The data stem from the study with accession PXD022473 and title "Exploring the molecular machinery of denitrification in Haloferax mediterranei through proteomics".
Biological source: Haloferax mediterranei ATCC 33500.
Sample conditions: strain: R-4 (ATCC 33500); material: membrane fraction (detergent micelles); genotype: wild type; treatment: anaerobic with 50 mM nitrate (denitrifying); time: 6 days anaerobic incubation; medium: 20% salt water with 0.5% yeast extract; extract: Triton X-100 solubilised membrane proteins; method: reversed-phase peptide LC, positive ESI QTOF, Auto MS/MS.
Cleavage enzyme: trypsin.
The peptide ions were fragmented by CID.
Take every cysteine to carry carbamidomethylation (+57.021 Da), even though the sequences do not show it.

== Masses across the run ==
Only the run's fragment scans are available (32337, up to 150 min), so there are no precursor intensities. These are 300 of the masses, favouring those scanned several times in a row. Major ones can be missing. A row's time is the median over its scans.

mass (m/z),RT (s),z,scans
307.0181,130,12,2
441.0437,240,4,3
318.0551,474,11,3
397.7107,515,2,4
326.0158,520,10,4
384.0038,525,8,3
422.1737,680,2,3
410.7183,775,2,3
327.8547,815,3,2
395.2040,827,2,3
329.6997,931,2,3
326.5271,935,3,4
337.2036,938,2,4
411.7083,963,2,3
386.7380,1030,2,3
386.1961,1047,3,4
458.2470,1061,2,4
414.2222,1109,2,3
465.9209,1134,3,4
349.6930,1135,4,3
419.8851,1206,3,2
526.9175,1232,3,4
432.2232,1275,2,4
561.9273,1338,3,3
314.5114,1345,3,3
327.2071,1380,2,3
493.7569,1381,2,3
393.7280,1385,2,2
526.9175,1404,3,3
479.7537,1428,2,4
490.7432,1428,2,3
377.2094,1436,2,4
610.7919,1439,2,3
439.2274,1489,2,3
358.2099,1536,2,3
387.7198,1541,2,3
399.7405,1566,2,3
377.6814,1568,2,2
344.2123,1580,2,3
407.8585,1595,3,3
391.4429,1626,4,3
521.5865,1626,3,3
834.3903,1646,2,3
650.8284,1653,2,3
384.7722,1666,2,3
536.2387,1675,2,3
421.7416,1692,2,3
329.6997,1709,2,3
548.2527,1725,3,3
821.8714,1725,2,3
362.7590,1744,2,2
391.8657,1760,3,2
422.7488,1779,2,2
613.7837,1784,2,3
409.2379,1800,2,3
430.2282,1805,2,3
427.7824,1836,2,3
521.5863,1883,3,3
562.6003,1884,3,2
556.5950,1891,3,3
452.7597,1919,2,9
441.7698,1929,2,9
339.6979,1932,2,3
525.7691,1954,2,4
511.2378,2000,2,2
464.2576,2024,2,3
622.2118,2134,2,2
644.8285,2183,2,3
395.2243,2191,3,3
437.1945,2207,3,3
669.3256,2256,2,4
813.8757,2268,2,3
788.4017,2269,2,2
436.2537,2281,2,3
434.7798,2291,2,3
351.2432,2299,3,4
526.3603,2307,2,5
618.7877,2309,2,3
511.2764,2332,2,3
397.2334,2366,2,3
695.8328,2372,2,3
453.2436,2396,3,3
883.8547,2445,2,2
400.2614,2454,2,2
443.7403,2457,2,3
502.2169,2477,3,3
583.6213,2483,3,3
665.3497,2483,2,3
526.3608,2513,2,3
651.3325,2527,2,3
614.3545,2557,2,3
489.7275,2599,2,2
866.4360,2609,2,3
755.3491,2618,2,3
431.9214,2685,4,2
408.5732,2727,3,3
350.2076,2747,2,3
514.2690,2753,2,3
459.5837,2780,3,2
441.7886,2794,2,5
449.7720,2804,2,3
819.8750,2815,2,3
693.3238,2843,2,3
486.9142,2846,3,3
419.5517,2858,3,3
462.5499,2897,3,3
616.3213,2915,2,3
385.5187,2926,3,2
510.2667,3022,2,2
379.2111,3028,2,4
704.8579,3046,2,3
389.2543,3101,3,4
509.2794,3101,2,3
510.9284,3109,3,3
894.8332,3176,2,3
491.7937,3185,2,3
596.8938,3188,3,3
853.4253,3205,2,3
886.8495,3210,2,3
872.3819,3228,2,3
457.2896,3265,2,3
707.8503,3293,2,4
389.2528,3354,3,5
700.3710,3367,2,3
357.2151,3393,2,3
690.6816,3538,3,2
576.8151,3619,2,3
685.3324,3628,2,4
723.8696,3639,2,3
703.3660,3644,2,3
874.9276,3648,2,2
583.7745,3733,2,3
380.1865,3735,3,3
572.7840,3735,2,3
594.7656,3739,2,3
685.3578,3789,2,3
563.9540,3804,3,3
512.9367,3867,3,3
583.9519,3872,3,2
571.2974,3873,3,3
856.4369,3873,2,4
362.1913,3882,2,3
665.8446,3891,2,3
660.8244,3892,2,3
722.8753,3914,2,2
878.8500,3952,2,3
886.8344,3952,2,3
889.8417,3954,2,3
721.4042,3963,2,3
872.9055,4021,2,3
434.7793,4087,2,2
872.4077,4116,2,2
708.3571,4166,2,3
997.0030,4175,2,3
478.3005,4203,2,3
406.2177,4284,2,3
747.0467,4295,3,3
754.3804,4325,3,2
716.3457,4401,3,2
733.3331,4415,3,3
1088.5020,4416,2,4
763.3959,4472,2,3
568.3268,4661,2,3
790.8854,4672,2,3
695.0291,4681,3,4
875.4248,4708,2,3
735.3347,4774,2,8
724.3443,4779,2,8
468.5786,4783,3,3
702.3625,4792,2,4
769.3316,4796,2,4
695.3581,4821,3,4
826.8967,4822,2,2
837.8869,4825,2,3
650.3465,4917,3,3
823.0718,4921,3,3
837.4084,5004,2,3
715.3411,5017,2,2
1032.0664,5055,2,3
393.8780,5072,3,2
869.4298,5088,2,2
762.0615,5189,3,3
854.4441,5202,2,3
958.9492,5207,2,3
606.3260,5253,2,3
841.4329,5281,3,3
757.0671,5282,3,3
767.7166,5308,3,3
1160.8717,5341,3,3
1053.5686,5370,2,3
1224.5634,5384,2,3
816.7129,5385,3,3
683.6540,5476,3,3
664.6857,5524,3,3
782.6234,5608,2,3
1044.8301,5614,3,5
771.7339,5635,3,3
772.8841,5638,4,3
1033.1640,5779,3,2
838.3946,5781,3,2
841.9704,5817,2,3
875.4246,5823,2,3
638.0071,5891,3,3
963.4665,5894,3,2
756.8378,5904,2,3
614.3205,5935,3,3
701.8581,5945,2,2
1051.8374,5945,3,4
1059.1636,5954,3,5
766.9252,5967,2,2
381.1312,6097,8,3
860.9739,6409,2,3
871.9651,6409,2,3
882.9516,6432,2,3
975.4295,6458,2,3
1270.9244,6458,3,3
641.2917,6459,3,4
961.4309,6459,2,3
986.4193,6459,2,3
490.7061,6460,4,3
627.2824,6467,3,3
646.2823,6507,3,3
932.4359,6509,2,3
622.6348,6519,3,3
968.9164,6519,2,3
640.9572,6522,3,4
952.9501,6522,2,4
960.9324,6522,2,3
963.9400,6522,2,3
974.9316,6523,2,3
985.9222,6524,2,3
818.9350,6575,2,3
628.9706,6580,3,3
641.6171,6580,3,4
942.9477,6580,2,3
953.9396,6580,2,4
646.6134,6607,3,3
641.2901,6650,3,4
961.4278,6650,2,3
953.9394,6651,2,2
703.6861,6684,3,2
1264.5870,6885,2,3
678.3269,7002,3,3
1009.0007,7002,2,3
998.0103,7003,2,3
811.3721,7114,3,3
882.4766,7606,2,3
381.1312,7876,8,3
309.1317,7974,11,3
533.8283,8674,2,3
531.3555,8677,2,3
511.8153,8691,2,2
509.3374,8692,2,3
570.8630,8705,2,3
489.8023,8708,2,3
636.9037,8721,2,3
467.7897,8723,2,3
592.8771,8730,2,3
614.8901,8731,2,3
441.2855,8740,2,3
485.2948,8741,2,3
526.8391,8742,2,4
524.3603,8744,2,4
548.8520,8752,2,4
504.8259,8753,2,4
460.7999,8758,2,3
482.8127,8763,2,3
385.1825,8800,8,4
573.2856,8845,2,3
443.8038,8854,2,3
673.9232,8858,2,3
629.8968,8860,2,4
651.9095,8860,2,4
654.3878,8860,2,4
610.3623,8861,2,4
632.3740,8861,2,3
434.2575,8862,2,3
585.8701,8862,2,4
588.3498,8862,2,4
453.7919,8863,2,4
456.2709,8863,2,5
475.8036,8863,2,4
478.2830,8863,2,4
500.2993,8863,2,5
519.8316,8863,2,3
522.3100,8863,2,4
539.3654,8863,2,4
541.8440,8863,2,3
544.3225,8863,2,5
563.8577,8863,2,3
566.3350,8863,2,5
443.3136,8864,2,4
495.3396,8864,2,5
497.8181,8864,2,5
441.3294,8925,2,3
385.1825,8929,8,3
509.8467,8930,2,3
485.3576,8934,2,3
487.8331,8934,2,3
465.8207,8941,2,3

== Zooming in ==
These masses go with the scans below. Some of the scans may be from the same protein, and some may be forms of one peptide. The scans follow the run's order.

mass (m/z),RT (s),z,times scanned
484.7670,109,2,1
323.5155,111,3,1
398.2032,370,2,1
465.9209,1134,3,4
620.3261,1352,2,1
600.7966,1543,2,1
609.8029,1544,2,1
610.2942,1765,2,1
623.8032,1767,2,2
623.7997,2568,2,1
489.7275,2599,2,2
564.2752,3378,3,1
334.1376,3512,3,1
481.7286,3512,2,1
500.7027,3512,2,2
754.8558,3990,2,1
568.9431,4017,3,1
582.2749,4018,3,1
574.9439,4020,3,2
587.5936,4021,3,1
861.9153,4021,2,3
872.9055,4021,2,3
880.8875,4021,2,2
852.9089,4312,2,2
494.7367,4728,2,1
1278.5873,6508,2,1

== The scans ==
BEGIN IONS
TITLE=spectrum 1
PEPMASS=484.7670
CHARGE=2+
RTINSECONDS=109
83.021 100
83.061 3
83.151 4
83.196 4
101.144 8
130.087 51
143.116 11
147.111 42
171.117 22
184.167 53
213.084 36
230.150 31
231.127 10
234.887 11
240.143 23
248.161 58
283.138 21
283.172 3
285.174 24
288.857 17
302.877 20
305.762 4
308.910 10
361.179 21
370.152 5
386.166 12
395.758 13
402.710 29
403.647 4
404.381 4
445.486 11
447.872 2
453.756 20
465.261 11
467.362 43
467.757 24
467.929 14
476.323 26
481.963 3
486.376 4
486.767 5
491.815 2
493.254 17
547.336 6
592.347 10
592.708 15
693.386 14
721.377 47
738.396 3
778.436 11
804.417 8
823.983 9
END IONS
Identified fragments: 147.11 (y_1 +K) | 248.16 (y_2 +T) | 493.25 (b_4) | 721.38 (b_6 +VE) | 130.09 (y_1-NH3) | 230.15 (y_2-H2O) | 804.42 (b_7-H2O) | 402.71 (b_7-H2O^2+)
Matches:
#1 RQHAVETK	85%
Source protein: Poly(3-hydroxyalkanoate) polymerase subunit PhaE (phaE, I3R9Z3)

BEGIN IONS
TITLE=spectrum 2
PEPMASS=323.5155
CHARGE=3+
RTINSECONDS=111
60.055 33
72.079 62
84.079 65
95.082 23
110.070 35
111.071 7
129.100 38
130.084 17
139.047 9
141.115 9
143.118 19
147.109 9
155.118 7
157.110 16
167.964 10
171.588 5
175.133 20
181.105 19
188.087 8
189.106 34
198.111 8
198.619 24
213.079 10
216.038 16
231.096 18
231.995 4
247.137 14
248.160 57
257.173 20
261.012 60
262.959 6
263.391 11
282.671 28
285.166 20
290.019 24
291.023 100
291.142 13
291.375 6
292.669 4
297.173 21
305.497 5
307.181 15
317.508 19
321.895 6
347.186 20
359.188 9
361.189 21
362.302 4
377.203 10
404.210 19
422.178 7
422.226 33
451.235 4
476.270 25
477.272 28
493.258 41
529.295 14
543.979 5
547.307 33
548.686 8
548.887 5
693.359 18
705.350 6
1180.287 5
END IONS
Identified fragments: 248.16 (y_2 +TK) | 377.20 (y_3 +E) | 189.11 (y_3^2+) | 476.27 (y_4 +V) | 547.31 (y_5 +A) | 285.17 (b_2 +RQ) | 422.23 (b_3 +H) | 493.26 (b_4 +A) | 247.14 (b_4^2+) | 361.19 (b_6^2+ +VE) | 130.08 (y_1-NH3) | 359.19 (y_3-H2O) | 529.30 (y_5-H2O) | 404.21 (b_3-H2O) | 257.17 (a_2) | 317.51 (p-H2O^3+) | 72.08 (immonium V) | 84.08 (immonium K-NH3) | 110.07 (immonium H)
Matches:
#1 RQHAVETK	99%
Source protein: Poly(3-hydroxyalkanoate) polymerase subunit PhaE (phaE, I3R9Z3)

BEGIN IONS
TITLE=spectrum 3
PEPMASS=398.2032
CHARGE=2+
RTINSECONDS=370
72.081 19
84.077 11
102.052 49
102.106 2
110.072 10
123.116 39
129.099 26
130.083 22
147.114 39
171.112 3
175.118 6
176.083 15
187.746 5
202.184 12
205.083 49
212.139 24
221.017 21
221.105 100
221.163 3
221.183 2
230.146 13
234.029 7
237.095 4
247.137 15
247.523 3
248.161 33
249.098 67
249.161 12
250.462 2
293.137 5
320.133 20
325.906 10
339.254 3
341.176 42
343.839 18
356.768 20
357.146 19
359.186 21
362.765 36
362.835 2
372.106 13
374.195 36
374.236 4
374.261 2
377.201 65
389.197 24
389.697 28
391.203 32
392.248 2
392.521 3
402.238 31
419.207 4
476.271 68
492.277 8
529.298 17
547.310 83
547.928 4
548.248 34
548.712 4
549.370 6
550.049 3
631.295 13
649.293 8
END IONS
Compared with scan 1, this peptide measures about 173.13 Da lighter. Recurring here: scan 1's y_1 and y_2. Moved by the same mass: scan 1's b_4 to 320.13 (b_3 here), b_6 to 548.25 (b_5 here).
Identified fragments: 147.11 (y_1 +K) | 248.16 (y_2 +T) | 377.20 (y_3 +E) | 476.27 (y_4 +V) | 547.31 (y_5 +A) | 249.10 (b_2 +(-17.03)-QH) | 320.13 (b_3 +A) | 419.21 (b_4 +V) | 548.25 (b_5 +E) | 649.29 (b_6 +T) | 230.15 (y_2-H2O) | 359.19 (y_3-H2O) | 529.30 (y_5-H2O) | 631.30 (b_6-H2O) | 221.11 (a_2) | 389.20 (p-H2O^2+) | 389.70 (p-NH3^2+) | 171.11 (internal AV) | 72.08 (immonium V) | 110.07 (immonium H)
Matches:
#1 (-17.03)-QHAVETK	99%
Source protein: Poly(3-hydroxyalkanoate) polymerase subunit PhaE (phaE, I3R9Z3)

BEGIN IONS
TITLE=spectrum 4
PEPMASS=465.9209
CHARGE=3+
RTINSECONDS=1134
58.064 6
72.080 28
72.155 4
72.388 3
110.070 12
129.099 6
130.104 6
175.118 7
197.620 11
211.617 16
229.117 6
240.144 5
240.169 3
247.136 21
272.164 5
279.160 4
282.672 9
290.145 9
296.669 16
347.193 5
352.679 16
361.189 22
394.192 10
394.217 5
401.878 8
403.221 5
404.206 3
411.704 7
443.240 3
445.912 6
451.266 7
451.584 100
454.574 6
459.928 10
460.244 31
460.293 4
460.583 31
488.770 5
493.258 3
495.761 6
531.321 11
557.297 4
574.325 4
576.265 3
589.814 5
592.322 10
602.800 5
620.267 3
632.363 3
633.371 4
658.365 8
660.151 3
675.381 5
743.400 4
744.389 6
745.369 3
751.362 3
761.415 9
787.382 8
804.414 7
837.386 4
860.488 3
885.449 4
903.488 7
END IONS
Compared with scan 2, the neutral mass is about 427.22 Da heavier. Recurring here: scan 2's b_4, b_4^2+ and b_6^2+. Shifted by that mass: that scan's y_2 to 675.38 (y_5 here), y_3 to 804.41 (y_6 here), y_4 to 903.49 (y_7 here).
Identified fragments: 175.12 (y_1 +R) | 290.15 (y_2 +D) | 574.33 (y_4 +K(+43.01)L) | 675.38 (y_5 +T) | 804.41 (y_6 +E) | 903.49 (y_7 +V) | 211.62 (b_3^2+ +RQH) | 493.26 (b_4 +A) | 247.14 (b_4^2+) | 592.32 (b_5 +V) | 296.67 (b_5^2+) | 361.19 (b_6^2+ +E) | 557.30 (y_4-NH3) | 279.16 (y_4-NH3^2+) | 787.38 (y_6-NH3) | 443.24 (y_7-H2O^2+) | 352.68 (b_6-NH3^2+) | 602.80 (b_10-NH3^2+) | 460.24 (p-NH3^3+) | 72.08 (immonium V) | 110.07 (immonium H) | 460.58 (p-NH3^3+ isotope)
Matches:
#1 RQHAVETK(+43.01)LDR	90%
Source protein: Poly(3-hydroxyalkanoate) polymerase subunit PhaE (phaE, I3R9Z3)

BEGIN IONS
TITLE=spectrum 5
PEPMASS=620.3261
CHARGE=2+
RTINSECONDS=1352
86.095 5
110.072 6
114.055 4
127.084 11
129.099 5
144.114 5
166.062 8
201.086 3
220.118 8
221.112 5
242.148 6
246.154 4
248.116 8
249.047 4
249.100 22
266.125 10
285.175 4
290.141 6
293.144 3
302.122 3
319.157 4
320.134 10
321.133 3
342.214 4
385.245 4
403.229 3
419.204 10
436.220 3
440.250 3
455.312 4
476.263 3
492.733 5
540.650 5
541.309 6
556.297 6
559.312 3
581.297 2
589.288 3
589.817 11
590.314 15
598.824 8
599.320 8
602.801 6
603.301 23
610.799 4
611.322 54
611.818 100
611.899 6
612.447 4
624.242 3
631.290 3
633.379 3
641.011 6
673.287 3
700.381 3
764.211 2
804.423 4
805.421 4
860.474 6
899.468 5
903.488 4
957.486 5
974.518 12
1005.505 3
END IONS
Against scan 4, this peptide measures about 156.10 Da lighter. The peaks in common include that scan's y_2, y_6 and y_7.
Identified fragments: 290.14 (y_2 +DR) | 403.23 (y_3 +L) | 804.42 (y_6 +ETK(+43.01)) | 903.49 (y_7 +V) | 974.52 (y_8 +A) | 556.30 (y_9^2+ +H) | 266.13 (b_2 +QH) | 248.12 (b_2-H2O) | 249.10 (b_2-NH3) | 320.13 (b_3-NH3) | 419.20 (b_4-NH3) | 611.32 (p-H2O^2+) | 611.82 (p-NH3^2+) | 86.10 (immonium L/I) | 110.07 (immonium H)
Matches:
#1 QHAVETK(+43.01)LDR	85%
Source protein: Poly(3-hydroxyalkanoate) polymerase subunit PhaE (phaE, I3R9Z3)

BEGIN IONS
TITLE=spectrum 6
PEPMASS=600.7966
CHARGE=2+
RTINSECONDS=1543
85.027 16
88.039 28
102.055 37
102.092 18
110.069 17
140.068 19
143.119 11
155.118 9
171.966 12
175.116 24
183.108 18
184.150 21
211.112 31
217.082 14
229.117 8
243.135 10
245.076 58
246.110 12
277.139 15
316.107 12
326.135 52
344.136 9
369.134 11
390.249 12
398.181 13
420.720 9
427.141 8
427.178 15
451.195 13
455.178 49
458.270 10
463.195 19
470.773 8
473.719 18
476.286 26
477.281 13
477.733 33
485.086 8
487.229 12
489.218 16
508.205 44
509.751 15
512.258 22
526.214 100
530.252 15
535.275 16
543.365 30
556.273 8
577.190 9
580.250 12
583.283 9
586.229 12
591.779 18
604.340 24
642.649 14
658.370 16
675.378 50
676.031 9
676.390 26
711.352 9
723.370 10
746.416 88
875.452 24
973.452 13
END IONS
Identified fragments: 175.12 (y_1 +R) | 476.29 (y_4 +STL) | 604.34 (y_5 +Q) | 675.38 (y_6 +A) | 746.42 (y_7 +A) | 875.45 (y_8 +E) | 229.12 (b_2 +EV) | 326.14 (b_3 +D(-18.01)) | 455.18 (b_4 +E) | 526.21 (b_5 +A) | 458.27 (y_4-H2O) | 477.73 (y_9-H2O^2+) | 508.21 (b_5-H2O) | 102.06 (a_1)
Matches:
#1 EVD(-18.01)EAAQSTLR	75%
#2 E(-18.01)VDEAAQSTLR	10%
Same sequence; the site is what is uncertain.
Source protein: Poly(3-hydroxyalkanoate) polymerase subunit PhaE (phaE, I3R9Z3)

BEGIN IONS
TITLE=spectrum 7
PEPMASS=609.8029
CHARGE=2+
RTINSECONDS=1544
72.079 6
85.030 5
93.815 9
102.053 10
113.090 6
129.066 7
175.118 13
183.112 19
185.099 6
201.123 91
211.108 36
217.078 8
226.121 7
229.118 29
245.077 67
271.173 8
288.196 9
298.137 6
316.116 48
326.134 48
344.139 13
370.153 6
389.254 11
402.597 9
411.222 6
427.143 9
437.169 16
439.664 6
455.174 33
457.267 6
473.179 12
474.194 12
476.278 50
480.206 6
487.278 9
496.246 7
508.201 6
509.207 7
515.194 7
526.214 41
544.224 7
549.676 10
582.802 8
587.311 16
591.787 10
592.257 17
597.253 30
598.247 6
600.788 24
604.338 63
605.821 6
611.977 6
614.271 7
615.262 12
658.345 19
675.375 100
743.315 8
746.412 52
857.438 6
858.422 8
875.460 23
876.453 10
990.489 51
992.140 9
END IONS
Identified fragments: 175.12 (y_1 +R) | 389.25 (y_3 +TL) | 476.28 (y_4 +S) | 604.34 (y_5 +Q) | 675.38 (y_6 +A) | 746.41 (y_7 +A) | 875.46 (y_8 +E) | 990.49 (y_9 +D) | 229.12 (b_2 +EV) | 344.14 (b_3 +D) | 473.18 (b_4 +E) | 544.22 (b_5 +A) | 615.26 (b_6 +A) | 743.32 (b_7 +Q) | 271.17 (y_2-NH3) | 587.31 (y_5-NH3) | 658.35 (y_6-NH3) | 857.44 (y_8-H2O) | 858.42 (y_8-NH3) | 211.11 (b_2-H2O) | 326.13 (b_3-H2O) | 455.17 (b_4-H2O) | 526.21 (b_5-H2O) | 597.25 (b_6-H2O) | 102.05 (a_1) | 201.12 (a_2) | 600.79 (p-H2O^2+) | 245.08 (internal DE) | 72.08 (immonium V)
Matches:
#1 EVDEAAQSTLR	99%
Source protein: Poly(3-hydroxyalkanoate) polymerase subunit PhaE (phaE, I3R9Z3)

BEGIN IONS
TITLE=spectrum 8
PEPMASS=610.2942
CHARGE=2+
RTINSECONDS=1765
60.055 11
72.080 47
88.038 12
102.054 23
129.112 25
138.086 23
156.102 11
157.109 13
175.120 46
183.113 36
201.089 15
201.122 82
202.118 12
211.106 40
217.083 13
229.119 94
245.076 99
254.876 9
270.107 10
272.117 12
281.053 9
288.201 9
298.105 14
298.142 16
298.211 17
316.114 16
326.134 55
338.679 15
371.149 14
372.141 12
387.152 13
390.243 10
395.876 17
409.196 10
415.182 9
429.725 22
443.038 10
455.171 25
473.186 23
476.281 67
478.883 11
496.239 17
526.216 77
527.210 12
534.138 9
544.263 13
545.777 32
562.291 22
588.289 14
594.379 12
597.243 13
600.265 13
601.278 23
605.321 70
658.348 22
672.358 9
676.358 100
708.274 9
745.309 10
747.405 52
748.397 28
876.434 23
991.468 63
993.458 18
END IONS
Relative to scan 7, this peptide measures about 0.98 Da heavier. Recurring here: that scan's b_2, b_4, y_1 and y_4. Shifted by that mass: scan 7's y_5 to 605.32, y_6 to 676.36, y_7 to 747.41, y_8 to 876.43, y_9 to 991.47.
Identified fragments: 175.12 (y_1 +R) | 288.20 (y_2 +L) | 476.28 (y_4 +ST) | 605.32 (y_5 +Q(+0.98)) | 676.36 (y_6 +A) | 338.68 (y_6^2+) | 747.41 (y_7 +A) | 876.43 (y_8 +E) | 991.47 (y_9 +D) | 496.24 (y_9^2+) | 545.78 (y_10^2+ +V) | 229.12 (b_2 +EV) | 473.19 (b_4 +DE) | 157.11 (y_1-H2O) | 588.29 (y_5-NH3) | 658.35 (y_6-H2O) | 429.73 (y_8-H2O^2+) | 211.11 (b_2-H2O) | 326.13 (b_3-H2O) | 455.17 (b_4-H2O) | 526.22 (b_5-H2O) | 597.24 (b_6-H2O) | 102.05 (a_1) | 201.12 (a_2) | 601.28 (p-H2O^2+) | 217.08 (internal Q(+0.98)S) | 245.08 (internal DE) | 298.11 (internal DEA-H2O) | 316.11 (internal DEA) | 387.15 (internal DEAA) | 415.18 (internal VDEA) | 72.08 (immonium V) | 88.04 (immonium D) | 129.11 (immonium R)
Matches:
#1 EVDEAAQ(+0.98)STLR	99%
Source protein: Poly(3-hydroxyalkanoate) polymerase subunit PhaE (phaE, I3R9Z3)

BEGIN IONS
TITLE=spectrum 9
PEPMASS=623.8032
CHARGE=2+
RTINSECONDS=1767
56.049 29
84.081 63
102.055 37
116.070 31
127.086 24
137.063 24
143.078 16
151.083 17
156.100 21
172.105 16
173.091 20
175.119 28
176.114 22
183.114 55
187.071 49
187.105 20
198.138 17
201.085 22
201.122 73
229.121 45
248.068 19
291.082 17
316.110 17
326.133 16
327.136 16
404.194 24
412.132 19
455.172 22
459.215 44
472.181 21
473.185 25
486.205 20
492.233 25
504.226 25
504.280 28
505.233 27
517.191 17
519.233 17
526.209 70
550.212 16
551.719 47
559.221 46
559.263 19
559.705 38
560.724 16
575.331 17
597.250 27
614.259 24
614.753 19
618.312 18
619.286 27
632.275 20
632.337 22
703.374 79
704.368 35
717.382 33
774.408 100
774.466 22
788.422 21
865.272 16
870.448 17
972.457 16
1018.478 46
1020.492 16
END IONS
Relative to scan 7, this peptide measures about 28.00 Da heavier. Recurring here: scan 7's b_2, b_4 and y_1. Moved by the same mass: that scan's y_4 to 504.28, y_5 to 632.34, y_6 to 703.37, y_7 to 774.41, y_9 to 1018.48.
Identified fragments: 175.12 (y_1 +R) | 504.28 (y_4 +S(+27.99)TL) | 632.34 (y_5 +Q) | 703.37 (y_6 +A) | 774.41 (y_7 +A) | 1018.48 (y_9 +DE) | 229.12 (b_2 +EV) | 473.19 (b_4 +DE) | 326.13 (b_3-H2O) | 455.17 (b_4-H2O) | 526.21 (b_5-H2O) | 597.25 (b_6-H2O) | 102.06 (a_1) | 201.12 (a_2)
Matches:
#1 EVDEAAQS(+27.99)TLR	65%
#2 EVDEAAQST(+27.99)LR	25%
Same sequence; the site is what is uncertain.
Source protein: Poly(3-hydroxyalkanoate) polymerase subunit PhaE (phaE, I3R9Z3)

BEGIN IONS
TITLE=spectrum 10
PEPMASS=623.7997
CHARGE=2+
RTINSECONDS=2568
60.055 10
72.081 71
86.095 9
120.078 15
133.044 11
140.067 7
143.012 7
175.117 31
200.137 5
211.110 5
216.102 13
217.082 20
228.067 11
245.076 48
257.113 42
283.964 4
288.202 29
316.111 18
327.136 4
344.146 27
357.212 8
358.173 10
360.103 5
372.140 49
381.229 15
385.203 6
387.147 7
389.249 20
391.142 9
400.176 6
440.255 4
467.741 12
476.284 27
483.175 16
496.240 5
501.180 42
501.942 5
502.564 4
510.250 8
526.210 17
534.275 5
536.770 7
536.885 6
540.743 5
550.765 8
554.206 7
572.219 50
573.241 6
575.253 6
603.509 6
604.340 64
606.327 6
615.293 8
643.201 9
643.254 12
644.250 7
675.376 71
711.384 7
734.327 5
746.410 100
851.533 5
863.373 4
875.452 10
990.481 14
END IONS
Relative to scan 7, this peptide measures about 27.99 Da heavier. The peaks in common include that scan's y_1, y_3, y_4, y_5, y_6, y_7, y_8 and y_9. Moved by the same mass: that scan's b_2 to 257.11, b_3 to 372.14, b_4 to 501.18, b_5 to 572.22, b_6 to 643.25.
Identified fragments: 175.12 (y_1 +R) | 288.20 (y_2 +L) | 389.25 (y_3 +T) | 476.28 (y_4 +S) | 604.34 (y_5 +Q) | 675.38 (y_6 +A) | 746.41 (y_7 +A) | 875.45 (y_8 +E) | 990.48 (y_9 +D) | 257.11 (b_2 +(+27.99)-EV) | 372.14 (b_3 +D) | 501.18 (b_4 +E) | 572.22 (b_5 +A) | 643.25 (b_6 +A) | 536.77 (y_10-NH3^2+) | 483.18 (b_4-H2O) | 554.21 (b_5-H2O) | 344.15 (a_3) | 217.08 (internal DE-CO) | 245.08 (internal DE) | 316.11 (internal DEA) | 358.17 (internal AAQS) | 387.15 (internal DEAA) | 72.08 (immonium V) | 86.10 (immonium L/I)
Matches:
#1 (+27.99)-EVDEAAQSTLR	90%
Source protein: Poly(3-hydroxyalkanoate) polymerase subunit PhaE (phaE, I3R9Z3)

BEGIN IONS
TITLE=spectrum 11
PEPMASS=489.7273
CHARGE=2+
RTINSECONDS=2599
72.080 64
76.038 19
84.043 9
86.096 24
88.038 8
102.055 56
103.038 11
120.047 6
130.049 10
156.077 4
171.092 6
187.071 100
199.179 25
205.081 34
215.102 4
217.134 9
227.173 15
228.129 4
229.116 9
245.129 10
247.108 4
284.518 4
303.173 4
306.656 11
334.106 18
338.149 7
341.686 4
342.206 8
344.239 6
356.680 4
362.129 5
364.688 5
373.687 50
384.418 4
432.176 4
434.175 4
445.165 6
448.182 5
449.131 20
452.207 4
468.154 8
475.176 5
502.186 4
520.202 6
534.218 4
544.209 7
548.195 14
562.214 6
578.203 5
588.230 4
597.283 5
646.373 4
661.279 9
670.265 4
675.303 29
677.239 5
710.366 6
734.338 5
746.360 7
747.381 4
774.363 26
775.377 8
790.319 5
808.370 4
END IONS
Identified fragments: 76.04 (y_1 +G) | 205.08 (y_2 +E) | 227.17 (b_2 +LL) | 342.21 (b_3 +D) | 675.30 (b_6 +AM(+15.99)D) | 774.36 (b_7 +V) | 187.07 (y_2-H2O) | 548.20 (y_5-H2O) | 710.37 (b_7-CH4SO) | 199.18 (a_2) | 215.10 (internal DV) | 229.12 (internal LD) | 334.11 (internal DAM(+15.99)) | 449.13 (internal DAM(+15.99)D) | 72.08 (immonium V) | 84.04 (immonium E-H2O) | 86.10 (immonium L/I) | 88.04 (immonium D) | 102.06 (immonium E)
Matches:
#1 LLDAM(+15.99)DVEG	99%
Source protein: Poly(3-hydroxyalkanoate) polymerase subunit PhaE (phaE, I3R9Z3)

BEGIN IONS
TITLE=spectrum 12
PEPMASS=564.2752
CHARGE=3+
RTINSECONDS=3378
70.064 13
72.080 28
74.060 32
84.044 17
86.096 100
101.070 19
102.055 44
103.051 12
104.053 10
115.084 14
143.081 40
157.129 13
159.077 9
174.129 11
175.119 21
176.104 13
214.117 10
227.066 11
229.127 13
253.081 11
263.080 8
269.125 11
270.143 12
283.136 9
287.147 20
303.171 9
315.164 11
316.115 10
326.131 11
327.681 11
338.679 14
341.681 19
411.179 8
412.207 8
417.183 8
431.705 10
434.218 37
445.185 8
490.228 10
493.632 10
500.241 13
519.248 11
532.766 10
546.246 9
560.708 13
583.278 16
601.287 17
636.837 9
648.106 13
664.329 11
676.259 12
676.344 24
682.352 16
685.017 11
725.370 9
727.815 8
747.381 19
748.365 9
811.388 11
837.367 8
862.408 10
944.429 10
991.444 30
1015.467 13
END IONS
Identified fragments: 175.12 (y_1 +R) | 434.22 (y_3 +MQ) | 676.34 (y_5 +LE) | 338.68 (y_5^2+) | 747.38 (y_6 +A) | 862.41 (y_7 +D) | 431.71 (y_7^2+) | 991.44 (y_8 +E) | 143.08 (b_2 +AA) | 214.12 (b_3 +A) | 315.16 (b_4 +T) | 500.24 (b_6 +GQ) | 601.29 (b_7 +T) | 944.43 (b_10 +VED) | 1015.47 (b_11 +A) | 583.28 (b_7-H2O) | 682.35 (b_8-H2O) | 811.39 (b_9-H2O) | 159.08 (internal TG) | 316.12 (internal EDA) | 72.08 (immonium V) | 74.06 (immonium T) | 84.04 (immonium E-H2O) | 86.10 (immonium L/I) | 101.07 (immonium Q) | 102.06 (immonium E) | 104.05 (immonium M)
Matches:
#1 AAATGQTVEDALEMQR	99%
Source protein: Poly(3-hydroxyalkanoate) polymerase subunit PhaE (phaE, I3R9Z3)

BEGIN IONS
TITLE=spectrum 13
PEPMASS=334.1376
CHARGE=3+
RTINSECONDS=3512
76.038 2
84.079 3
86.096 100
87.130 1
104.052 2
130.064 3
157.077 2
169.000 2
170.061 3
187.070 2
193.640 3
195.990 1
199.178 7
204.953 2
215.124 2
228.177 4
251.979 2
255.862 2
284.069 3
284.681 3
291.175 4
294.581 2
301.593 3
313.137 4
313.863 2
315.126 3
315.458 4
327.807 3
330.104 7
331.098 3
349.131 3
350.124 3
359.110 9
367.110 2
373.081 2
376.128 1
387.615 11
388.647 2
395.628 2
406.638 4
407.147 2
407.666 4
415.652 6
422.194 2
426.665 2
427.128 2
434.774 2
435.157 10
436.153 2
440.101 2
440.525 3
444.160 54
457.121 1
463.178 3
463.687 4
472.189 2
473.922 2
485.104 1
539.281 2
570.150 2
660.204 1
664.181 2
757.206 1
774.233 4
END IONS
Identified fragments: none
Matches: unknown

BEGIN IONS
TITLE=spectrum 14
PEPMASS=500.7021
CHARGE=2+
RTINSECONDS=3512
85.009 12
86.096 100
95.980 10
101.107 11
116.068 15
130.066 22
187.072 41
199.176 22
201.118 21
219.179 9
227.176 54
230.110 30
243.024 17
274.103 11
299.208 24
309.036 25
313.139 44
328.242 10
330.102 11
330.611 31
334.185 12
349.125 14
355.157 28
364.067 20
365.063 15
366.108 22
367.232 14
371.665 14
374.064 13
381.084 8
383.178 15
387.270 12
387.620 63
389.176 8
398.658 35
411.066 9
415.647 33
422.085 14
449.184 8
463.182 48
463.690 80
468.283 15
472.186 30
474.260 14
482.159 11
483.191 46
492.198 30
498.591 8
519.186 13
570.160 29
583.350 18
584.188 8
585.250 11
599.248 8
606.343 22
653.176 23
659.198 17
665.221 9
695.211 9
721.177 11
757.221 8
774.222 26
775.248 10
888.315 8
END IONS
Identified fragments: none
Matches: unknown

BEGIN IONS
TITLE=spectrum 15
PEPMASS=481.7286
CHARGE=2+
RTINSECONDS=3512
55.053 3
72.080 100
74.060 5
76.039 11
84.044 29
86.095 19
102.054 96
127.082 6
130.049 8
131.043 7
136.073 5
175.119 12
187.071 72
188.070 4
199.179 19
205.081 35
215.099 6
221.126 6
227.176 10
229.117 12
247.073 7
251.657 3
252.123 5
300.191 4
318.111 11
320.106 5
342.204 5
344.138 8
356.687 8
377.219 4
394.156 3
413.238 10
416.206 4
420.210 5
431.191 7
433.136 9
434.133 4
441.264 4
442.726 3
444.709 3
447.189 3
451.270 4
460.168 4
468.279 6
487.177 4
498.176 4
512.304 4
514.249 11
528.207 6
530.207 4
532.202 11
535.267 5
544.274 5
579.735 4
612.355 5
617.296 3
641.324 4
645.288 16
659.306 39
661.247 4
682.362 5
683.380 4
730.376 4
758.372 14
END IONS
Against scan 11, this peptide measures about 16.00 Da lighter. Shared peaks include that scan's b_2, b_3, y_1 and y_2. Moved by the same mass: that scan's b_6 to 659.31, b_7 to 758.37.
Identified fragments: 76.04 (y_1 +G) | 205.08 (y_2 +E) | 227.18 (b_2 +LL) | 342.20 (b_3 +D) | 413.24 (b_4 +A) | 544.27 (b_5 +M) | 659.31 (b_6 +D) | 758.37 (b_7 +V) | 187.07 (y_2-H2O) | 532.20 (y_5-H2O) | 199.18 (a_2) | 730.38 (a_7) | 229.12 (internal LD) | 247.07 (internal MD) | 318.11 (internal DAM) | 431.19 (internal LDAM) | 433.14 (internal DAMD) | 72.08 (immonium V) | 84.04 (immonium E-H2O) | 86.10 (immonium L/I) | 102.05 (immonium E)
Matches:
#1 LLDAMDVEG	99%
Source protein: Poly(3-hydroxyalkanoate) polymerase subunit PhaE (phaE, I3R9Z3)

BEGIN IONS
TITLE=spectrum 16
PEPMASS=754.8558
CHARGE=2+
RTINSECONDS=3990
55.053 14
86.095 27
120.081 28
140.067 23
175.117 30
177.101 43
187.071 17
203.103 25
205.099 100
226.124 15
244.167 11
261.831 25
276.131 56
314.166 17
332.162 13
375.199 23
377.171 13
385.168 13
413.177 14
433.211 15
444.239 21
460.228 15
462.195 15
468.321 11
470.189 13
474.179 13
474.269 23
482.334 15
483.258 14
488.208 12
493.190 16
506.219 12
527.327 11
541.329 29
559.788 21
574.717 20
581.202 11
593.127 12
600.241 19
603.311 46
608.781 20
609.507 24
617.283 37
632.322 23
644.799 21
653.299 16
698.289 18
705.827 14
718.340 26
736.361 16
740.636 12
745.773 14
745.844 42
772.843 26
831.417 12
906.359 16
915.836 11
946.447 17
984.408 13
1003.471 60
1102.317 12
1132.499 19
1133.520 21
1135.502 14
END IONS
Identified fragments: 175.12 (y_1 +R) | 375.20 (y_3 +AE) | 474.27 (y_4 +V) | 603.31 (y_5 +E) | 718.34 (y_6 +D) | 831.42 (y_7 +I) | 946.45 (y_8 +D) | 1003.47 (y_9 +G) | 1132.50 (y_10 +E) | 617.28 (y_11^2+ +T) | 205.10 (b_2 +GF) | 276.13 (b_3 +A) | 506.22 (b_5 +TE) | 608.78 (y_11-NH3^2+) | 488.21 (b_5-H2O) | 177.10 (a_2) | 745.84 (p-H2O^2+) | 187.07 (internal EG) | 86.10 (immonium L/I) | 120.08 (immonium F)
Matches:
#1 GFATEGDIDEVAER	90%
Source protein: Poly(3-hydroxyalkanoate) polymerase subunit PhaE (phaE, I3R9Z3)

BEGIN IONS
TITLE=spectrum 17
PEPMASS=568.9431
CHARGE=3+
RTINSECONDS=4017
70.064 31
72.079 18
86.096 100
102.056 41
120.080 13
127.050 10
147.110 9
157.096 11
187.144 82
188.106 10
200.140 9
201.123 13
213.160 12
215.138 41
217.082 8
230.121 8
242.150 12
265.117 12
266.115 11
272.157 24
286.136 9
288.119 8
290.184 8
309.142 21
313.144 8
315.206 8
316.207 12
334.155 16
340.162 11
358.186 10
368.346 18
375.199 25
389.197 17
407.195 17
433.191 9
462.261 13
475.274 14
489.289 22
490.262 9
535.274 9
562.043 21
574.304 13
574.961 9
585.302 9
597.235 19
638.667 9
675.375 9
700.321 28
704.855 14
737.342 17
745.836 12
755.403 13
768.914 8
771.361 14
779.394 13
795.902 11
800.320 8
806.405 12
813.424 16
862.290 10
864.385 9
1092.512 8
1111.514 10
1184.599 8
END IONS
Identified fragments: 375.20 (y_3 +AER) | 188.11 (y_3^2+) | 585.30 (y_5 +E(-18.01)V) | 700.32 (y_6 +D) | 813.42 (y_7 +I) | 745.84 (y_14^2+) | 215.14 (b_2 +TL) | 272.16 (b_3 +G) | 490.26 (b_5 +FA) | 737.34 (y_14-NH3^2+) | 187.14 (a_2) | 286.14 (internal GDI) | 288.12 (internal TEG) | 72.08 (immonium V) | 86.10 (immonium L/I) | 102.06 (immonium E) | 120.08 (immonium F)
Matches:
#1 TLGFATEGDIDE(-18.01)VAER	25%
#2 TLGFATEGDID(-18.01)EVAER	5%
Same sequence; the site is what is uncertain.
Source protein: Poly(3-hydroxyalkanoate) polymerase subunit PhaE (phaE, I3R9Z3), if the peptide is right

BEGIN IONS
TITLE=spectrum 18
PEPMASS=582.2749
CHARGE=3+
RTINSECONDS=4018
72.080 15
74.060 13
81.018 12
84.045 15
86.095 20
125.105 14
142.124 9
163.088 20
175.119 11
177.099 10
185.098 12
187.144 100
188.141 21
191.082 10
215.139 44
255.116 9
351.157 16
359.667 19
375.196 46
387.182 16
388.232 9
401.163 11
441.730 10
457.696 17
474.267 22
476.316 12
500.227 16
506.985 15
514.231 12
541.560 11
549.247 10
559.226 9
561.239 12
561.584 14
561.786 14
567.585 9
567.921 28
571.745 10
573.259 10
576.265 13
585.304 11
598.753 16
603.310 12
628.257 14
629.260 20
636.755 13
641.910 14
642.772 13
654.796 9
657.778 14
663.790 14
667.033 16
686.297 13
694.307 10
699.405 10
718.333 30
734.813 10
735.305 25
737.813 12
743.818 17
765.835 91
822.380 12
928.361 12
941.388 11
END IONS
Against scan 16, the neutral mass is about 236.11 Da heavier. The peaks in common include scan 16's y_1, y_3, y_4, y_5 and y_6.
Identified fragments: 175.12 (y_1 +R) | 375.20 (y_3 +AE) | 474.27 (y_4 +V) | 603.31 (y_5 +E) | 718.33 (y_6 +D) | 359.67 (y_6^2+) | 663.79 (y_12^2+) | 765.84 (y_14^2+ +GF) | 822.38 (y_15^2+ +L) | 215.14 (b_2 +TL) | 585.30 (y_5-H2O) | 351.16 (y_6-NH3^2+) | 654.80 (y_12-H2O^2+) | 74.06 (a_1) | 187.14 (a_2) | 576.27 (p-H2O^3+) | 401.16 (internal GDID) | 72.08 (immonium V) | 84.05 (immonium E-H2O) | 86.10 (immonium L/I)
Matches:
#1 TLGFATEGDIDEVAER with a sodium ion in place of a proton (+21.982 Da); the site is not settled	90%
Source protein: Poly(3-hydroxyalkanoate) polymerase subunit PhaE (phaE, I3R9Z3)

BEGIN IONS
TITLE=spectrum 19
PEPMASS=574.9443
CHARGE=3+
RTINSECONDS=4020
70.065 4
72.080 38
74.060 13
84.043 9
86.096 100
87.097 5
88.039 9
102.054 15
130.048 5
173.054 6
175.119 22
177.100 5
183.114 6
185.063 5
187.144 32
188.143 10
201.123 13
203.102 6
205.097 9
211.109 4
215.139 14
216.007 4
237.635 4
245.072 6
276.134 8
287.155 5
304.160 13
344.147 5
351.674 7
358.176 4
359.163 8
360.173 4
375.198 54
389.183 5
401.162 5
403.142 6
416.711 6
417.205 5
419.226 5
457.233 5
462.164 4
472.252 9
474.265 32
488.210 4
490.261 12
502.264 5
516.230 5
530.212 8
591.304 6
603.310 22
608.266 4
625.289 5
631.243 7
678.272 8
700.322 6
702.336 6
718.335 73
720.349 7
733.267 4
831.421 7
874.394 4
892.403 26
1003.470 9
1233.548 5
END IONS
Compared with scan 18, the neutral mass is about 21.99 Da lighter. The peaks in common include that scan's b_2, y_1, y_3, y_4, y_5 and y_6.
Identified fragments: 175.12 (y_1 +R) | 304.16 (y_2 +E) | 375.20 (y_3 +A) | 474.27 (y_4 +V) | 237.64 (y_4^2+) | 603.31 (y_5 +E) | 718.34 (y_6 +D) | 831.42 (y_7 +I) | 1003.47 (y_9 +GD) | 1233.55 (y_11 +TE) | 215.14 (b_2 +TL) | 419.23 (b_4 +GF) | 490.26 (b_5 +A) | 591.30 (b_6 +T) | 720.35 (b_7 +E) | 892.40 (b_9 +GD) | 358.18 (y_3-NH3) | 457.23 (y_4-NH3) | 700.32 (y_6-H2O) | 608.27 (y_11-H2O^2+) | 472.25 (b_5-H2O) | 702.34 (b_7-H2O) | 874.39 (b_9-H2O) | 74.06 (a_1) | 187.14 (a_2) | 173.05 (internal GD) | 205.10 (internal GF) | 276.13 (internal GFA) | 401.16 (internal GDID) | 403.14 (internal TEGD) | 72.08 (immonium V) | 84.04 (immonium E-H2O) | 86.10 (immonium L/I) | 88.04 (immonium D) | 102.05 (immonium E)
Matches:
#1 TLGFATEGDIDEVAER	99%
Source protein: Poly(3-hydroxyalkanoate) polymerase subunit PhaE (phaE, I3R9Z3)

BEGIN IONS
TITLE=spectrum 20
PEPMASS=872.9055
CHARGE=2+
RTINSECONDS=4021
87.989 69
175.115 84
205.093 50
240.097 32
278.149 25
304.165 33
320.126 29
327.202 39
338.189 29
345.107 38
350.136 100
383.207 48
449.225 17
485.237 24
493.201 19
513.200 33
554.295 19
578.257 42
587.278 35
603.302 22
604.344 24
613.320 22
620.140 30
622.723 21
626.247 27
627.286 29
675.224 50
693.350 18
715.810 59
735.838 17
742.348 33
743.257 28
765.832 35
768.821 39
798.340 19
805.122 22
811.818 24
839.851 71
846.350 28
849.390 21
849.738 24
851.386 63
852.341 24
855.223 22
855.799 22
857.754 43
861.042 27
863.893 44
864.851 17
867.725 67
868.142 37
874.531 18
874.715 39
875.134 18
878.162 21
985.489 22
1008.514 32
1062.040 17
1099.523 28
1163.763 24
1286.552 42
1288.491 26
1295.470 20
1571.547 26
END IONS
Identified fragments: 304.17 (y_2 +ER) | 603.30 (y_5 +EVA) | 765.83 (y_14^2+) | 742.35 (b_7) | 863.89 (p-H2O^2+)
Matches:
#1 TLGFATEGDIDEVAER + a sodium ion in place of a proton (+21.982 Da) (site open)	30%
Source protein: Poly(3-hydroxyalkanoate) polymerase subunit PhaE (phaE, I3R9Z3), if the peptide is right

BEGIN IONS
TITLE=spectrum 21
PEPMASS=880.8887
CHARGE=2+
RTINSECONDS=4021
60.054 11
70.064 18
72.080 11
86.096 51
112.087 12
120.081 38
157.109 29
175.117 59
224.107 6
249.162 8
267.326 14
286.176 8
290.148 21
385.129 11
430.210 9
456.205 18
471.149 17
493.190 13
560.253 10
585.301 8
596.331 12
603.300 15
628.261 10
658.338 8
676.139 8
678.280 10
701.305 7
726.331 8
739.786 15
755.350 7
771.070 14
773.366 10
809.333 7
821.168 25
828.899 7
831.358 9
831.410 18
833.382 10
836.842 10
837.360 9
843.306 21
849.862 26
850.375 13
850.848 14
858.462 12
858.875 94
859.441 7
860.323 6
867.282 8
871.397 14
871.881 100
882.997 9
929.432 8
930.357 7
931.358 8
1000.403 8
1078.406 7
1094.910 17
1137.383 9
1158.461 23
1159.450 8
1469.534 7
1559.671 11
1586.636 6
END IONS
Identified fragments: none
Matches: none found

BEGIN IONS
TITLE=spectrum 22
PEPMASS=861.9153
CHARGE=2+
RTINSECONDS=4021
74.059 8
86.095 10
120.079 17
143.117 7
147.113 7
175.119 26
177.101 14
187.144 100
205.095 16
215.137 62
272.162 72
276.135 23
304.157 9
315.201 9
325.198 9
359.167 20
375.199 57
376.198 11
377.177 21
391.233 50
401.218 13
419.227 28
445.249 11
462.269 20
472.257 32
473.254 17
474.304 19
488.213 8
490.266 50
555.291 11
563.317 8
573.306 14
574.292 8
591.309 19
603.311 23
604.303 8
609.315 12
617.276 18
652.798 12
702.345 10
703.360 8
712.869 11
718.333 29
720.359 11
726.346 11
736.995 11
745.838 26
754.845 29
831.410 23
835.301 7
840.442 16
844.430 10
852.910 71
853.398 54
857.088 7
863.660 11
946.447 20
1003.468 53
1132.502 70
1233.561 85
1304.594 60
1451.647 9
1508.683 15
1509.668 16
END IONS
The same neutral mass as scan 19, in a different charge state and at about the same time. Shared peaks include scan 19's y_1, y_2, y_3, y_5, y_6, y_7, y_9 and y_11.
Identified fragments: 175.12 (y_1 +R) | 304.16 (y_2 +E) | 375.20 (y_3 +A) | 603.31 (y_5 +EV) | 718.33 (y_6 +D) | 831.41 (y_7 +I) | 946.45 (y_8 +D) | 1003.47 (y_9 +G) | 1132.50 (y_10 +E) | 1233.56 (y_11 +T) | 617.28 (y_11^2+) | 1304.59 (y_12 +A) | 652.80 (y_12^2+) | 1451.65 (y_13 +F) | 726.35 (y_13^2+) | 1508.68 (y_14 +G) | 754.85 (y_14^2+) | 215.14 (b_2 +TL) | 272.16 (b_3 +G) | 419.23 (b_4 +F) | 490.27 (b_5 +A) | 591.31 (b_6 +T) | 720.36 (b_7 +E) | 745.84 (y_14-H2O^2+) | 401.22 (b_4-H2O) | 472.26 (b_5-H2O) | 573.31 (b_6-H2O) | 702.35 (b_7-H2O) | 74.06 (a_1) | 187.14 (a_2) | 391.23 (a_4) | 462.27 (a_5) | 563.32 (a_6) | 852.91 (p-H2O^2+) | 853.40 (p-NH3^2+) | 177.10 (internal GF-CO) | 205.10 (internal GF) | 276.14 (internal GFA) | 86.10 (immonium L/I) | 120.08 (immonium F)
Matches:
#1 TLGFATEGDIDEVAER	99%
Source protein: Poly(3-hydroxyalkanoate) polymerase subunit PhaE (phaE, I3R9Z3)

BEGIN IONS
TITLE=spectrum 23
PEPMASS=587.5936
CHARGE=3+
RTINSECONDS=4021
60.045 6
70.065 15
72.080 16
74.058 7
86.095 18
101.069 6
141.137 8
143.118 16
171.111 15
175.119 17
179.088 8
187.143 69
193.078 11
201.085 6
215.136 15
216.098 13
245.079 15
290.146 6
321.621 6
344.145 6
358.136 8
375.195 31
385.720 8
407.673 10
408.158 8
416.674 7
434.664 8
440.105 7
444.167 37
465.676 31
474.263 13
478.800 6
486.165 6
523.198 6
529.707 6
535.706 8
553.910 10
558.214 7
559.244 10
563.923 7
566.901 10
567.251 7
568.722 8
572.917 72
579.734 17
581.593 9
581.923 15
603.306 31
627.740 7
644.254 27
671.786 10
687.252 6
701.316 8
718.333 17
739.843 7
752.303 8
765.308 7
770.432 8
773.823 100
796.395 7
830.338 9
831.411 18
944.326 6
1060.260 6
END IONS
Compared with scan 22, this peptide measures about 37.94 Da heavier. The peaks in common include that scan's b_2, y_1, y_3, y_5, y_6 and y_7. Moved by the same mass, divided by the ion's charge: scan 22's y_14^2+ to 773.82.
Identified fragments: 175.12 (y_1 +R) | 375.20 (y_3 +AE) | 474.26 (y_4 +V) | 603.31 (y_5 +E) | 718.33 (y_6 +D) | 831.41 (y_7 +I) | 671.79 (y_12^2+) | 773.82 (y_14^2+ +GF) | 553.91 (y_15^3+ +L) | 215.14 (b_2 +TL) | 701.32 (y_6-NH3) | 627.74 (y_11-NH3^2+) | 765.31 (y_14-NH3^2+) | 74.06 (a_1) | 187.14 (a_2) | 581.59 (p-H2O^3+) | 581.92 (p-NH3^3+) | 143.12 (internal LG-CO) | 171.11 (internal LG) | 201.09 (internal AE) | 344.15 (internal DID) | 72.08 (immonium V) | 86.10 (immonium L/I)
Matches:
#1 TLGFATEGDIDEVAER with a calcium ion in place of two protons (+37.947 Da) (unlocalised)	90%
Source protein: Poly(3-hydroxyalkanoate) polymerase subunit PhaE (phaE, I3R9Z3)

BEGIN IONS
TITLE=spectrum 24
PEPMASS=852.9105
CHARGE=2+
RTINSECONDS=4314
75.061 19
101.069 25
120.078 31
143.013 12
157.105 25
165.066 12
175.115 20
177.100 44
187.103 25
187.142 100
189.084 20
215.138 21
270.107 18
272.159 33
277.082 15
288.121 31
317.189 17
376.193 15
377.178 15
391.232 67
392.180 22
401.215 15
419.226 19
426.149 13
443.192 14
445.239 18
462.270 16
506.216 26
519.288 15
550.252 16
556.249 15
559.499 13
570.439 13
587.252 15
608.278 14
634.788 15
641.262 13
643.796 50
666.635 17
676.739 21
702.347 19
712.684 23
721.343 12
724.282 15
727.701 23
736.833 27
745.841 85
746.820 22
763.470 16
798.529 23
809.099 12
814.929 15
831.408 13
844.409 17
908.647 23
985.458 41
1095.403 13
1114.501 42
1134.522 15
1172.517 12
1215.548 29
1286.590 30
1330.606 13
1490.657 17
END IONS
Against scan 19, this peptide measures about 18.00 Da lighter. Recurring here: that scan's b_2 and b_4. Shifted by that mass: that scan's y_9 to 985.46, y_11 to 1215.55.
Identified fragments: 985.46 (y_9) | 1114.50 (y_10 +E) | 1215.55 (y_11 +T) | 608.28 (y_11^2+) | 1286.59 (y_12 +A) | 643.80 (y_12^2+) | 745.84 (y_14^2+ +GF) | 215.14 (b_2 +TL) | 272.16 (b_3 +G) | 419.23 (b_4 +F) | 1330.61 (b_13) | 634.79 (y_12-H2O^2+) | 736.83 (y_14-H2O^2+) | 401.22 (b_4-H2O) | 702.35 (b_7-H2O) | 187.14 (a_2) | 391.23 (a_4) | 120.08 (immonium F)
Matches:
#1 TLGFATEGD(-18.01)IDEVAER	70%
#2 TLGFATEGDIDEVAE(-18.01)R	5%
#3 TLGFATEGDIDE(-18.01)VAER	5%
#4 TLGFATEGDID(-18.01)EVAER	5%
Same sequence; the site is what is uncertain.
Source protein: Poly(3-hydroxyalkanoate) polymerase subunit PhaE (phaE, I3R9Z3)

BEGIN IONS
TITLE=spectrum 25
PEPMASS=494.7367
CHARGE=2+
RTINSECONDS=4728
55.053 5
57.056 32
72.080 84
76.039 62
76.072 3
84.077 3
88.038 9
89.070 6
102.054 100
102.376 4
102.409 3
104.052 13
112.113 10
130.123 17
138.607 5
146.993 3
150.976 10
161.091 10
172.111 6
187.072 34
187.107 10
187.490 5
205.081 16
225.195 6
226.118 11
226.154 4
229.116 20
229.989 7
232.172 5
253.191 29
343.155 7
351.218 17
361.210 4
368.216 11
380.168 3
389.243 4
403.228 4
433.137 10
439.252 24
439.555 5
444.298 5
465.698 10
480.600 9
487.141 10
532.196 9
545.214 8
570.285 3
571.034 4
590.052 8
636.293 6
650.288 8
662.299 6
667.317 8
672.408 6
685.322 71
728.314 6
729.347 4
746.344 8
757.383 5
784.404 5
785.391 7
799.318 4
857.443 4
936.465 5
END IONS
Compared with scan 15, the neutral mass is about 26.02 Da heavier. Recurring here: that scan's y_1 and y_2. Shifted by that mass: that scan's b_2 to 253.19, b_3 to 368.22, b_4 to 439.25, b_5 to 570.29, b_6 to 685.32.
Identified fragments: 76.04 (y_1 +G) | 205.08 (y_2 +E) | 253.19 (b_2 +(+26.02)-LL) | 368.22 (b_3 +D) | 439.25 (b_4 +A) | 570.29 (b_5 +M) | 685.32 (b_6 +D) | 187.07 (y_2-H2O) | 667.32 (b_6-H2O) | 112.11 (a_1) | 225.20 (a_2) | 229.12 (internal LD) | 433.14 (internal DAMD) | 72.08 (immonium V) | 88.04 (immonium D) | 102.05 (immonium E) | 104.05 (immonium M)
Matches:
#1 (+26.02)-LLDAMDVEG	85%
Source protein: Poly(3-hydroxyalkanoate) polymerase subunit PhaE (phaE, I3R9Z3)

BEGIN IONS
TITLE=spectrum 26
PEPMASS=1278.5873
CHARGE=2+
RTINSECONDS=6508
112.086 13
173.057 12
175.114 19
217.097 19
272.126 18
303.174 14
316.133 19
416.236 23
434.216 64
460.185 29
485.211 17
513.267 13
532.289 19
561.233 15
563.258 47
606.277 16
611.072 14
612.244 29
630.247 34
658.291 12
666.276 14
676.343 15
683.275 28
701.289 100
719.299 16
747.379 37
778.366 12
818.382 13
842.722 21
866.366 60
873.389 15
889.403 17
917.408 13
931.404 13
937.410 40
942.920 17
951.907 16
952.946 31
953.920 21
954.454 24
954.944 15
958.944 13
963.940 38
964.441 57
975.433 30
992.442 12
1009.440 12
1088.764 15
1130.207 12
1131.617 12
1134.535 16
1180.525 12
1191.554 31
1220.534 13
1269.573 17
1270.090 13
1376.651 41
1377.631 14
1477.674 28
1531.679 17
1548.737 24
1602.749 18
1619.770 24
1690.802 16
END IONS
Relative to scan 12, this peptide measures about 865.36 Da heavier. The peaks in common include that scan's y_3, y_5 and y_6. Shifted by that mass: that scan's b_4 to 1180.53 (b_12 here).
Identified fragments: 303.17 (y_2 +QR) | 434.22 (y_3 +M) | 563.26 (y_4 +E) | 676.34 (y_5 +L) | 747.38 (y_6 +A) | 1191.55 (y_10) | 1376.65 (y_12 +GQ) | 1477.67 (y_13 +T) | 1548.74 (y_14 +A) | 1619.77 (y_15 +A) | 1690.80 (y_16 +A) | 954.94 (y_18^2+ +AF) | 173.06 (b_1 +(+43.01)-E) | 272.13 (b_2 +V) | 460.19 (b_4 +MG) | 561.23 (b_5 +T) | 719.30 (b_7 +SA) | 866.37 (b_8 +F) | 937.41 (b_9 +A) | 1180.53 (b_12 +AAT) | 1531.68 (y_14-NH3) | 1602.75 (y_15-NH3) | 1134.54 (y_22-NH3^2+) | 630.25 (b_6-H2O) | 701.29 (b_7-H2O) | 1269.57 (p-H2O^2+) | 1270.09 (p-NH3^2+) | 112.09 (immonium R-NH3)
Matches:
#1 (+43.01)-EVMGTSAFAAATGQTVEDALEMQR	90%
Source protein: Poly(3-hydroxyalkanoate) polymerase subunit PhaE (phaE, I3R9Z3)

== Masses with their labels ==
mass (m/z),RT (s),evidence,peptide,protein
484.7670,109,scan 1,RQHAVETK,phaE
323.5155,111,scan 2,RQHAVETK,phaE
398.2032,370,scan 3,(-17.03)-QHAVETK,phaE
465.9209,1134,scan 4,RQHAVETK(+43.01)LDR,phaE
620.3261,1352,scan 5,QHAVETK(+43.01)LDR,phaE
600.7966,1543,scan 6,EVD(-18.01)EAAQSTLR (site uncertain),phaE
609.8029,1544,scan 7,EVDEAAQSTLR,phaE
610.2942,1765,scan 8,EVDEAAQ(+0.98)STLR,phaE
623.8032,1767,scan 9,EVDEAAQS(+27.99)TLR (site uncertain),phaE
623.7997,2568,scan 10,(+27.99)-EVDEAAQSTLR,phaE
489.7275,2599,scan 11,LLDAM(+15.99)DVEG,phaE
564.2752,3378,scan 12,AAATGQTVEDALEMQR,phaE
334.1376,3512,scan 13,unknown,-
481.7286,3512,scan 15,LLDAMDVEG,phaE
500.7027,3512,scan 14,unknown,-
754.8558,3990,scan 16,GFATEGDIDEVAER,phaE
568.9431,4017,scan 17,TLGFATEGDIDE(-18.01)VAER (only a guess),"phaE, if the peptide is right"
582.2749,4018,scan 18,TLGFATEGDIDEVAER with a sodium ion in place of a proton (+21.982 Da) (unlocalised),phaE
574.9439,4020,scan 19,TLGFATEGDIDEVAER,phaE
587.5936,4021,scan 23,TLGFATEGDIDEVAER + a calcium ion in place of two protons (+37.947 Da) (site open),phaE
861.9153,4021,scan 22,TLGFATEGDIDEVAER,phaE
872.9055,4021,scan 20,TLGFATEGDIDEVAER with a sodium ion in place of a proton (+21.982 Da); the site is not settled (only a guess),"phaE, if the peptide is right"
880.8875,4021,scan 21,unknown,-
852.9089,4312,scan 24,TLGFATEGD(-18.01)IDEVAER (site uncertain),phaE
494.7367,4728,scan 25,(+26.02)-LLDAMDVEG,phaE
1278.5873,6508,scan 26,(+43.01)-EVMGTSAFAAATGQTVEDALEMQR,phaE

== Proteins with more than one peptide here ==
- Scans 1, 2, 3, 4, 5, 6, 7, 8, 9, 10, 11, 12, 15, 16, 18, 19, 22, 23, 24, 25 and 26: 10 peptides of Poly(3-hydroxyalkanoate) polymerase subunit PhaE (phaE, I3R9Z3). These scans cover residues 106-156 and 163-182 of its 182 residues. Scans 17 and 20 may belong here too.